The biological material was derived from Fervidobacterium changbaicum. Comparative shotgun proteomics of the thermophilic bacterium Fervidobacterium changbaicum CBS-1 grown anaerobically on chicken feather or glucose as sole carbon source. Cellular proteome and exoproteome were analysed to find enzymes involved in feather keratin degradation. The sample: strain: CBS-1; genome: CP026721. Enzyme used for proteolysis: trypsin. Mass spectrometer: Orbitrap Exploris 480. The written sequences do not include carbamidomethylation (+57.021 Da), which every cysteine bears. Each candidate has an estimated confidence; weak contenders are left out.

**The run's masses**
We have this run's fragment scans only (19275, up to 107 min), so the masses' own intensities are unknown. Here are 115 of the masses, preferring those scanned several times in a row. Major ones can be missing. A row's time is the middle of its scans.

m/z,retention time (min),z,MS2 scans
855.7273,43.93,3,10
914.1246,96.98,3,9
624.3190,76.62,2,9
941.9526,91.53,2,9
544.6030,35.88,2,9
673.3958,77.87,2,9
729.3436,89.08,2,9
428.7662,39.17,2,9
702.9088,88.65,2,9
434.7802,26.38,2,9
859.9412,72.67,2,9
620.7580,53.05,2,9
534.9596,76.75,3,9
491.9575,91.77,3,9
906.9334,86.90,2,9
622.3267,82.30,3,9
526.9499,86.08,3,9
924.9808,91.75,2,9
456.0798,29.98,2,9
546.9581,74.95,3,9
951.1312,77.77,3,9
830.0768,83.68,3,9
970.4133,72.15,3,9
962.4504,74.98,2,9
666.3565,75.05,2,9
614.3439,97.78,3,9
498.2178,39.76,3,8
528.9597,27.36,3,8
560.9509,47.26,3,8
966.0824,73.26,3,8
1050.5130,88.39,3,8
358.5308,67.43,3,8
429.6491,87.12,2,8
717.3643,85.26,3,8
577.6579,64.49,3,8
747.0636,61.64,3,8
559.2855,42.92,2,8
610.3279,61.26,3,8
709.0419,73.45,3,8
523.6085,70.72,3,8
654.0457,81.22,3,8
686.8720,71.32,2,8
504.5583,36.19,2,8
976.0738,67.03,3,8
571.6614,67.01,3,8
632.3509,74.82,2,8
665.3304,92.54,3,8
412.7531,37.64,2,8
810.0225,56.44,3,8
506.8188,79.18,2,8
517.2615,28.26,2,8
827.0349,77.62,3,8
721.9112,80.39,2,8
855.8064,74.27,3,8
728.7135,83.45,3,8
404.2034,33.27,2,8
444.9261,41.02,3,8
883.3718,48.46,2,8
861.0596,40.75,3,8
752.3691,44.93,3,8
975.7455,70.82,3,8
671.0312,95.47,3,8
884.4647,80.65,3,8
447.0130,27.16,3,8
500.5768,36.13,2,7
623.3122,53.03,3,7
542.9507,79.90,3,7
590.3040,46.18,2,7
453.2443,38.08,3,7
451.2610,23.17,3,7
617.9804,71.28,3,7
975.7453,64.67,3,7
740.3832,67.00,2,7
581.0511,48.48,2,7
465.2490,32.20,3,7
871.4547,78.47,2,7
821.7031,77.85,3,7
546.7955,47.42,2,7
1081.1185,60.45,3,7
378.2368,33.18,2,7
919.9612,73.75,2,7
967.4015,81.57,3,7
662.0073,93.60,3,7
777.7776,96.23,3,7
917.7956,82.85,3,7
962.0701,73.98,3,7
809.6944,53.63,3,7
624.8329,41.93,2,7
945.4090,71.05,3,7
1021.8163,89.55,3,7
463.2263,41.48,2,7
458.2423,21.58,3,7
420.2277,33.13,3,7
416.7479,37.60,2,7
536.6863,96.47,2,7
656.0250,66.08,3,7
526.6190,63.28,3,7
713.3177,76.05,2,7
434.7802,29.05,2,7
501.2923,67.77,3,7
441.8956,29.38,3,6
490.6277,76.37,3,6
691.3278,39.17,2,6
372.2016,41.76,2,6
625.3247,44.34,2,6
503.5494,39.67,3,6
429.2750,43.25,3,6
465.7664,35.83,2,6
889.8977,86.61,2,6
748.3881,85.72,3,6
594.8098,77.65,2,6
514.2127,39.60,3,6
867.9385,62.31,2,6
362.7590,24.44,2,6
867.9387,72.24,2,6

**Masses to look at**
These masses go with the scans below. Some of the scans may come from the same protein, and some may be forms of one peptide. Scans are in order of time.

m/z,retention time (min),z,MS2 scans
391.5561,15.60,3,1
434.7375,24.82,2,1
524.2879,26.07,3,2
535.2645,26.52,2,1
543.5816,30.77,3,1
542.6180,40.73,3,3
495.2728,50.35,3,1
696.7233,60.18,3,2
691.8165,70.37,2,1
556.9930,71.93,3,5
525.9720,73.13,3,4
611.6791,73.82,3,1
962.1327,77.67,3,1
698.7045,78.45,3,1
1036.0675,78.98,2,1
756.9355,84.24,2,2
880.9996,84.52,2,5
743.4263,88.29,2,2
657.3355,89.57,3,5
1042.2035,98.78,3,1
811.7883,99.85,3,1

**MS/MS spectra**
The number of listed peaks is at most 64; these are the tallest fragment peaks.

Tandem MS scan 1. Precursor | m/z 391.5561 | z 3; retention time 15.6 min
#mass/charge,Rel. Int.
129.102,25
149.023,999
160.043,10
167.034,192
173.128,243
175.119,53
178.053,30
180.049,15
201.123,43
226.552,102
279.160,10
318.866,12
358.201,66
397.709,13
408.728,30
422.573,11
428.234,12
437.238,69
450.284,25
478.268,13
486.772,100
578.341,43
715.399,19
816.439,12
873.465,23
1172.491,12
Putative peptide: TVVGTHQFKR [99%]
Fragment ions: 175.12 y1, 450.28 y3, 578.34 y4, 715.40 y5, 358.20 y5++, 408.73 y6++, 873.47 y7, 437.24 y7++, 486.77 y8++, 201.12 b2, 428.23 y7-H2O++, 173.13 a2

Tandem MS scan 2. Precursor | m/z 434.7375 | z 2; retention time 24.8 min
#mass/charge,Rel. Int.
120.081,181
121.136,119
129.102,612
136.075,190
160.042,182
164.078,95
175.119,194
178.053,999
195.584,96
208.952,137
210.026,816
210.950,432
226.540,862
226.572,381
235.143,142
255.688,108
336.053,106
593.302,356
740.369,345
Putative peptide: KFAAFER [95%]
Fragment ions: 175.12 y1, 593.30 y5, 740.37 y6, 120.08 imm(F)

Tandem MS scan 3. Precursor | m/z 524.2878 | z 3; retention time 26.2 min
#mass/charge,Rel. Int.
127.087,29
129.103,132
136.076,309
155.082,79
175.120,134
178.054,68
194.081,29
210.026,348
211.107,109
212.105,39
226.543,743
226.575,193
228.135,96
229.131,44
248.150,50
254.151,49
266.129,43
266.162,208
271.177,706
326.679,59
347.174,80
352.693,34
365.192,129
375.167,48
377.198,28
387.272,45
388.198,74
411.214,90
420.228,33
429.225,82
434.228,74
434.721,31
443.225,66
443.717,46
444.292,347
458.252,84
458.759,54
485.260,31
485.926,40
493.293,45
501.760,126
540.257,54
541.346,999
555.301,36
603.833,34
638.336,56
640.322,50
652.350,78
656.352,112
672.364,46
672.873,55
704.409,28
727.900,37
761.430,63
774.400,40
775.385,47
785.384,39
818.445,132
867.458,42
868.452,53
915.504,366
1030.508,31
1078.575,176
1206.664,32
Putative peptide: VQHKYPGGYPGVIR [99%]
Fragment ions: 175.12 y1, 387.27 y3, 444.29 y4, 541.35 y5, 271.18 y5++, 704.41 y6, 761.43 y7, 818.45 y8, 915.50 y9, 458.25 y9++, 1078.58 y10, 1206.66 y11, 603.83 y11++, 672.36 y12++, 228.14 b2, 365.19 b3, 493.29 b4, 656.35 b5, 867.46 b8, 434.23 b8++, 1030.51 b9, 211.11 b2-NH3, 638.34 b5-H2O, 127.09 int(PG-CO), 155.08 int(PG), 212.11 int(PGG), 254.15 int(PGV), 266.16 int(HK), 375.17 int(YPGG), 429.23 int(HKY), 136.08 imm(Y)

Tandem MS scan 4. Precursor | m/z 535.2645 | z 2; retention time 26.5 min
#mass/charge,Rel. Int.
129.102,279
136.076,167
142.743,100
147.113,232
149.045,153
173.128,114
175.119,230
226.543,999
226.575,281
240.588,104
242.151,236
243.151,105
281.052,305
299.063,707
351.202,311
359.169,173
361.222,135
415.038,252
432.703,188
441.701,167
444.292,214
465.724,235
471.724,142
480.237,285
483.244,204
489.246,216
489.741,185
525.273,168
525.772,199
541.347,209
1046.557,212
Putative peptide: no reliable match

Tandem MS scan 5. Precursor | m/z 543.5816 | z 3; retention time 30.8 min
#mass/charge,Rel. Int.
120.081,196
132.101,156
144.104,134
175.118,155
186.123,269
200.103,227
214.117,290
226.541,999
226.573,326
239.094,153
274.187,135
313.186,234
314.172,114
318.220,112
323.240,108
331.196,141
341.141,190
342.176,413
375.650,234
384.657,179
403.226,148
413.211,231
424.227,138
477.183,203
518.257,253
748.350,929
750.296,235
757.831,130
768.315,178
Putative peptide: HSHDFGSITEDEVR [99%]
Fragment ions: 175.12 y1, 274.19 y2, 403.23 y3, 518.26 y4, 748.35 y6, 477.18 b4, 239.09 b4++, 341.14 b6++, 768.32 b7, 384.66 b7++, 750.30 b7-H2O, 375.65 b7-H2O++, 120.08 imm(F)

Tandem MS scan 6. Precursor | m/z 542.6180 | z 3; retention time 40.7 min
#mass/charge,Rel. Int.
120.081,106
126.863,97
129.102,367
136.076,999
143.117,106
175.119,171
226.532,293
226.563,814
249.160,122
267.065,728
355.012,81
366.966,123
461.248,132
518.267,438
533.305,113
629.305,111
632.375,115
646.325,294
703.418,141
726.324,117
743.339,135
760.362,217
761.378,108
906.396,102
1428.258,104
Putative peptide: GIKFSVAYNQGNTAR [99%]
Fragment ions: 175.12 y1, 461.25 y4, 518.27 y5, 646.33 y6, 760.36 y7, 533.31 b5, 632.38 b6, 703.42 b7, 629.31 y6-NH3, 743.34 y7-NH3, 906.40 y8-NH3, 143.12 a2, 120.08 imm(F), 136.08 imm(Y)

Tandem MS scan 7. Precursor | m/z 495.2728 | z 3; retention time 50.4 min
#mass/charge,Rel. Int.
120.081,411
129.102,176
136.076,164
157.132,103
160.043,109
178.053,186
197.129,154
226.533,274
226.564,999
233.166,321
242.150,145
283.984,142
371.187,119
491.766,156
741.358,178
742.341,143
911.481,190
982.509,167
Putative peptide: FIQLAGITHEQAR [90%]
Fragment ions: 741.36 y6, 371.19 y6++, 911.48 y8, 982.51 y9, 491.77 y9++, 233.17 a2, 242.15 int(LAG), 120.08 imm(F)

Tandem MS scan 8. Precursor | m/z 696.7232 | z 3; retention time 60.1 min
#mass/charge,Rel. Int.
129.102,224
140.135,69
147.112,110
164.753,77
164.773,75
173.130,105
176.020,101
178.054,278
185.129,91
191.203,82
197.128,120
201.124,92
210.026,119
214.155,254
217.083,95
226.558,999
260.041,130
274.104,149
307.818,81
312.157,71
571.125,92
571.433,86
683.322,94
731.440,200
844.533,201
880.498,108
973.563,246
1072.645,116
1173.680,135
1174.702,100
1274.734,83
Putative peptide: QLSEGVSLTTVELSNGKVVK [90%]
Fragment ions: 147.11 y1, 173.13 y3++, 731.44 y7, 844.53 y8, 973.56 y9, 1072.65 y10, 1173.68 y11, 1274.73 y12, 880.50 y17++, 129.10 y1-H2O, 312.16 b3-NH3, 214.16 a2, 274.10 int(SEG)

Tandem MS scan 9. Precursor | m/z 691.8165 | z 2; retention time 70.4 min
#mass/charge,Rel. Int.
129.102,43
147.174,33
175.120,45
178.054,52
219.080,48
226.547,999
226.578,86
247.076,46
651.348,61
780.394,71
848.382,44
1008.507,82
Putative peptide: DMQDIEFTVER [99%]
Fragment ions: 175.12 y1, 651.35 y5, 780.39 y6, 1008.51 y8, 247.08 b2, 219.08 a2

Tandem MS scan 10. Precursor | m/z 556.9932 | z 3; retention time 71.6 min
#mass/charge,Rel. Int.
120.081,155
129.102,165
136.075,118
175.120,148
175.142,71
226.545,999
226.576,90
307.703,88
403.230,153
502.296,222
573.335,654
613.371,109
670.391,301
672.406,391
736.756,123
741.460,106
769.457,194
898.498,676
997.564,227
Putative peptide: RLTLEGVEVVAVVER [99%]
Fragment ions: 175.12 y1, 403.23 y3, 502.30 y4, 573.34 y5, 672.41 y6, 613.37 b5, 670.39 b6, 769.46 b7, 898.50 b8, 997.56 b9, 741.46 a7

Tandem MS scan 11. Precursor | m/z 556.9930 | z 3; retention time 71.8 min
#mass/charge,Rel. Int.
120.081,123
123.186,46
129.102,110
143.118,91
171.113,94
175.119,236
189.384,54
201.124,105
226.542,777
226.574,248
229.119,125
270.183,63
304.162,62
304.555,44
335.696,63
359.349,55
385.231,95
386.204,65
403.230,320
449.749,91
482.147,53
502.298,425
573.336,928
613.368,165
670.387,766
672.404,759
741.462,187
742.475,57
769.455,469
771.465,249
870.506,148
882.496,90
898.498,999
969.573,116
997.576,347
The same precursor as scan 10 and at about the same time. The peaks in common include scan 10's b7, b8, b9, y1, y3, y4, y5 and y6.
Putative peptide: RLTLEGVEVVAVVER [99%]
Fragment ions: 175.12 y1, 304.16 y2, 403.23 y3, 502.30 y4, 573.34 y5, 672.40 y6, 771.47 y7, 613.37 b5, 670.39 b6, 335.70 b6++, 769.46 b7, 385.23 b7++, 898.50 b8, 449.75 b8++, 997.58 b9, 386.20 y3-NH3, 882.50 y8-H2O, 741.46 a7, 870.51 a8, 969.57 a9, 143.12 int(VA-CO), 171.11 int(VA), 201.12 int(VE-CO), 229.12 int(VE), 270.18 int(VVA)

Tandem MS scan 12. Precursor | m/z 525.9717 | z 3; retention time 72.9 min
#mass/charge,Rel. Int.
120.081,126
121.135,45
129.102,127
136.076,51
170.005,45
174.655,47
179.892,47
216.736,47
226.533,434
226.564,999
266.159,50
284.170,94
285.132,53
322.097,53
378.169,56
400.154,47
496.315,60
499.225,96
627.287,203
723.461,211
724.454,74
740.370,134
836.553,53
Putative peptide: HFDVQLIGGIVLHK [99%]
Fragment ions: 284.17 y2, 496.32 y4, 723.46 y7, 285.13 b2, 400.15 b3, 499.23 b4, 627.29 b5, 740.37 b6, 129.10 y1-H2O, 266.16 y2-H2O, 120.08 imm(F)

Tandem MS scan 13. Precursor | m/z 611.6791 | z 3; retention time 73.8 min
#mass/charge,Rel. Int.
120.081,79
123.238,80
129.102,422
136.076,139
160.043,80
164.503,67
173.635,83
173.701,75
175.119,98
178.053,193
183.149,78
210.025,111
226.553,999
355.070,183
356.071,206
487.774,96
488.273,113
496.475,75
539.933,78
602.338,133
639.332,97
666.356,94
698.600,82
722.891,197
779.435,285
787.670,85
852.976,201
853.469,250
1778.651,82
Putative peptide: KFLLELDSVLDTQRR [90%]
Fragment ions: 175.12 y1, 487.77 y8++, 666.36 y11++, 722.89 y12++, 779.44 y13++, 852.98 y14++, 120.08 imm(F), 488.27 y8++ 13C

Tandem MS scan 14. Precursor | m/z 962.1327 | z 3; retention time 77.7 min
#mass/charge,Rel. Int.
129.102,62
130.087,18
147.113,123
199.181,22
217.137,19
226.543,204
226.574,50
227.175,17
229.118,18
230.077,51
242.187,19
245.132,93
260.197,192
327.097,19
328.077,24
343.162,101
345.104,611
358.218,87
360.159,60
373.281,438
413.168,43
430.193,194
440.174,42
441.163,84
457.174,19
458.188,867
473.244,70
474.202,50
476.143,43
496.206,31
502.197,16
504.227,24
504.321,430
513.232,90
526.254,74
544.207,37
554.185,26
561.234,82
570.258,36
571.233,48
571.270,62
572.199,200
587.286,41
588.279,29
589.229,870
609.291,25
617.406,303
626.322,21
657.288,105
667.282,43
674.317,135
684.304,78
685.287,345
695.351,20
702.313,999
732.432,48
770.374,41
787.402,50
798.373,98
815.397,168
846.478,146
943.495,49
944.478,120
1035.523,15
Putative peptide: no confident match

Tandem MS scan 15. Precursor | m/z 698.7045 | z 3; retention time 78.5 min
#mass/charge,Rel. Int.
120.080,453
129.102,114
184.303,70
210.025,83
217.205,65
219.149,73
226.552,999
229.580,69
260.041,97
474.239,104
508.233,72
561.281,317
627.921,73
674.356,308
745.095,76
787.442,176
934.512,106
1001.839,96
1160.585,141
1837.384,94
Putative peptide: KTDLAIQGEGFFILSNGQR [90%]
Fragment ions: 474.24 y4, 561.28 y5, 674.36 y6, 787.44 y7, 934.51 y8, 1160.59 b11, 120.08 imm(F)

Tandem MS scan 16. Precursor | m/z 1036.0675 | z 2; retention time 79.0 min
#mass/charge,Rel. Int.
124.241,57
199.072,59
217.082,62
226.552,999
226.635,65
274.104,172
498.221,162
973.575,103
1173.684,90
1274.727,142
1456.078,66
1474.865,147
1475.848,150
Compared with scan 8, the neutral mass is about 17.03 Da lighter. Shared peaks include that scan's y9, y11 and y12.
Putative peptide: [-17.0265]-QLSEGVSLTTVELSNGKVVK [90%]
Fragment ions: 973.58 y9, 1173.68 y11, 1274.73 y12, 1474.87 y14, 498.22 b5, 274.10 int(SEG)

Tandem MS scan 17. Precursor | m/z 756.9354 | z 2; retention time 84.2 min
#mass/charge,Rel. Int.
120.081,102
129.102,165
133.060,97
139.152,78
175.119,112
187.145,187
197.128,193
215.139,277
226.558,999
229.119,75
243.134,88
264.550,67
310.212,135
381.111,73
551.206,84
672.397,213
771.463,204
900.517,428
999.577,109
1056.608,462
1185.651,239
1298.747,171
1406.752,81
Relative to scan 11, the neutral mass is about 156.10 Da lighter. The peaks in common include that scan's y1, y6 and y7.
Putative peptide: LTLEGVEVVAVVER [99%]
Fragment ions: 175.12 y1, 672.40 y6, 771.46 y7, 900.52 y8, 999.58 y9, 1056.61 y10, 1185.65 y11, 1298.75 y12, 215.14 b2, 197.13 b2-H2O, 310.21 b3-H2O, 187.15 a2, 229.12 int(VE), 243.13 int(LE)

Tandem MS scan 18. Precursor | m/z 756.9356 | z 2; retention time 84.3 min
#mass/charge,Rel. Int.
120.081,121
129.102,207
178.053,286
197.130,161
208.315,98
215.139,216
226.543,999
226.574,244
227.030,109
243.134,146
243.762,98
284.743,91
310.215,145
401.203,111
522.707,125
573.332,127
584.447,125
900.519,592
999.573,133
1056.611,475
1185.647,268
Same precursor as scan 17 and at about the same time. The peaks in common include that scan's b2, y8, y9, y10 and y11.
Putative peptide: LTLEGVEVVAVVER [90%]
Fragment ions: 573.33 y5, 900.52 y8, 999.57 y9, 1056.61 y10, 1185.65 y11, 215.14 b2, 197.13 b2-H2O, 310.22 b3-H2O, 243.13 int(LE), 401.20 int(TLEG)

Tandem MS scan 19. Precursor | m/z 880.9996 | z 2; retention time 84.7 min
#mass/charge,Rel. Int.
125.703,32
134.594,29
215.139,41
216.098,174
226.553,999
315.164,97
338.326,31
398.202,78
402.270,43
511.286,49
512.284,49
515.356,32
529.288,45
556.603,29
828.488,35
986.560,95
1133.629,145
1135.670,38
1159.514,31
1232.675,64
Putative peptide: TNVTLVFSANQALLAAK [99%]
Fragment ions: 402.27 y4, 515.36 y5, 828.49 y8, 986.56 y10, 1133.63 y11, 1232.68 y12, 216.10 b2, 315.16 b3, 529.29 b5, 398.20 b4-H2O, 511.29 b5-H2O, 215.14 int(TL)

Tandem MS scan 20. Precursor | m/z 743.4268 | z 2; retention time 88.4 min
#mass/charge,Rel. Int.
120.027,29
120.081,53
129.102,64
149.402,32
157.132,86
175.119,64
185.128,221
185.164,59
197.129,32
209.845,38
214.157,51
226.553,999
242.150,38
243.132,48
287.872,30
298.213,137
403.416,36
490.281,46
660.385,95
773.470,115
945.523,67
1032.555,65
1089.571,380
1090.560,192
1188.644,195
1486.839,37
Putative peptide: AIIVGSGDIGLIMAR [50%]; or ALIVGSGDIGLIMAR [50%]
Fragment ions (top candidate): 175.12 y1, 490.28 y4, 660.39 y6, 773.47 y7, 945.52 y9, 1032.56 y10, 1089.57 y11, 1188.64 y12, 185.13 b2, 298.21 b3, 157.13 a2

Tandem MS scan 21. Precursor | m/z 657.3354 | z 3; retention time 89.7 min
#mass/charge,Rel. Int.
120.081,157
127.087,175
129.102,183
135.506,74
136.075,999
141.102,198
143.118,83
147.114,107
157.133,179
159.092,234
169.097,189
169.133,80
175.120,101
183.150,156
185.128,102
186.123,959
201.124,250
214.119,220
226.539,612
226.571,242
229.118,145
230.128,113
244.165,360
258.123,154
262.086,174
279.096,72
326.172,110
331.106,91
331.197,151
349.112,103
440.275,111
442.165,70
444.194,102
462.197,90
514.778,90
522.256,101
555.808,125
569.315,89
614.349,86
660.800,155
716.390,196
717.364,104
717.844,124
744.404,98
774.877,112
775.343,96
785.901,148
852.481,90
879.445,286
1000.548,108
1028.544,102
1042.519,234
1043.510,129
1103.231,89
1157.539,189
Putative peptide: NVWAVDGSLHFWNLSPK [90%]
Fragment ions: 147.11 y1, 244.17 y2, 331.20 y3, 744.40 y6, 1028.54 y8, 514.78 y8++, 785.90 y14++, 214.12 b2, 129.10 y1-H2O, 186.12 a2, 120.08 imm(F), 159.09 imm(W)

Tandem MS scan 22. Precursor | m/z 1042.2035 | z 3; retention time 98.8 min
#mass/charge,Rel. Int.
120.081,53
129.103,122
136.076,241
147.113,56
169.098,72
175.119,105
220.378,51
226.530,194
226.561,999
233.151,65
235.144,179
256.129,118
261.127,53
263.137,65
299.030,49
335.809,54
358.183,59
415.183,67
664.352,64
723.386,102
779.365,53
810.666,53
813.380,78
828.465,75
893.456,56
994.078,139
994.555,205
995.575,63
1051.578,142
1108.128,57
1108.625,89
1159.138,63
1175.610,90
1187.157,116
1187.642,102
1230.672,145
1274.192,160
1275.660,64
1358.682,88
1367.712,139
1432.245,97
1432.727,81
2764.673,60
Putative peptide: VYEGESSGTIDFAIVQGPLGADRLDFVLR [90%]
Fragment ions: 175.12 y1, 828.47 y15++, 994.08 y18++, 1051.58 y19++, 1108.13 y20++, 1187.16 y22++, 1230.67 y23++, 1274.19 y24++, 263.14 b2, 1358.68 y26-NH3++, 235.14 a2, 120.08 imm(F), 136.08 imm(Y), 1108.63 y20++ 13C

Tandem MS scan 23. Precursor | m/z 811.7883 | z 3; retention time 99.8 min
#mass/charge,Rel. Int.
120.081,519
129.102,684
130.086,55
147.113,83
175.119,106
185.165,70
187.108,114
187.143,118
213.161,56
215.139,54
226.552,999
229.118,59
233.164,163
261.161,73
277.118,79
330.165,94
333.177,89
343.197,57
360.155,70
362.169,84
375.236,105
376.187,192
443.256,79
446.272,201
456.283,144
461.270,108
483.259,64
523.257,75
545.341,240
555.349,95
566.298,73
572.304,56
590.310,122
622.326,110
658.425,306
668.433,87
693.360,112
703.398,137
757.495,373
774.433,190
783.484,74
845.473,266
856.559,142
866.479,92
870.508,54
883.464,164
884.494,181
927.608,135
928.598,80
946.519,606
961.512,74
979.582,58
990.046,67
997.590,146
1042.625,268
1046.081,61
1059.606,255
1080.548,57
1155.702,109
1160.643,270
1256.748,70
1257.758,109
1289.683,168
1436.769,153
Putative peptide: DVKLVIDTLFETITAALEKGEK [99%]
Fragment ions: 147.11 y1, 333.18 y3, 461.27 y4, 590.31 y5, 703.40 y6, 774.43 y7, 845.47 y8, 946.52 y9, 1059.61 y10, 1160.64 y11, 1289.68 y12, 1436.77 y13, 883.46 y16++, 1046.08 y19++, 343.20 b3, 456.28 b4, 555.35 b5, 668.43 b6, 997.59 b9, 129.10 y1-H2O, 130.09 y1-NH3, 443.26 y4-H2O, 572.30 y5-H2O, 979.58 b9-H2O, 187.11 a2, 185.17 int(LV-CO), 187.14 int(TL-CO), 213.16 int(LV), 215.14 int(TL), 229.12 int(ID), 233.16 int(LF-CO), 261.16 int(LF), 277.12 int(FE), 330.17 int(IDT), 120.08 imm(F)

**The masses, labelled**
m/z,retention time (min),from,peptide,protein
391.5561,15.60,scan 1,TVVGTHQFKR,-
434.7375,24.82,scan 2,KFAAFER,Methyl-accepting chemotaxis protein (A0ABX5QQM5)
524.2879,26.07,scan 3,VQHKYPGGYPGVIR,-
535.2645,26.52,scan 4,no label,-
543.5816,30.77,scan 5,HSHDFGSITEDEVR,-
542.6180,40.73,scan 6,GIKFSVAYNQGNTAR,-
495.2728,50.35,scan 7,FIQLAGITHEQAR,-
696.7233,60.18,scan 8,QLSEGVSLTTVELSNGKVVK,-
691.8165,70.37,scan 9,DMQDIEFTVER,-
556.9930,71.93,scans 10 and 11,RLTLEGVEVVAVVER,FAD-dependent oxidoreductase (A0ABX5QU62)
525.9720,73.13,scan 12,HFDVQLIGGIVLHK,secA
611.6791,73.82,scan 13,KFLLELDSVLDTQRR,secA
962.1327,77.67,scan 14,no label,-
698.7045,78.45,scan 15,KTDLAIQGEGFFILSNGQR,-
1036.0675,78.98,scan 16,[-17.0265]-QLSEGVSLTTVELSNGKVVK,-
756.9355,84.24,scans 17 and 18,LTLEGVEVVAVVER,FAD-dependent oxidoreductase (A0ABX5QU62)
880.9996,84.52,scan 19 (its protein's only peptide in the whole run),TNVTLVFSANQALLAAK,fsa (rests on one peptide)
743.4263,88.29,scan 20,AIIVGSGDIGLIMAR (I or L uncertain),FAD-dependent oxidoreductase (A0ABX5QU62)
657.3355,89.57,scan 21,NVWAVDGSLHFWNLSPK,-
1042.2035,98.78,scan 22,VYEGESSGTIDFAIVQGPLGADRLDFVLR,-
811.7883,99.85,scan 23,DVKLVIDTLFETITAALEKGEK,-

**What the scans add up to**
- Scans 10, 11, 17, 18 and 20: 3 peptides of FAD-dependent oxidoreductase (CBS1_02305, A0ABX5QU62). These scans cover residues 160-189 of its 412 residues.
- Scans 12 and 13: 2 peptides of Protein translocase subunit SecA (secA, A0AAE5XBY8). These scans cover residues 81-94 and 644-658 of its 870 residues.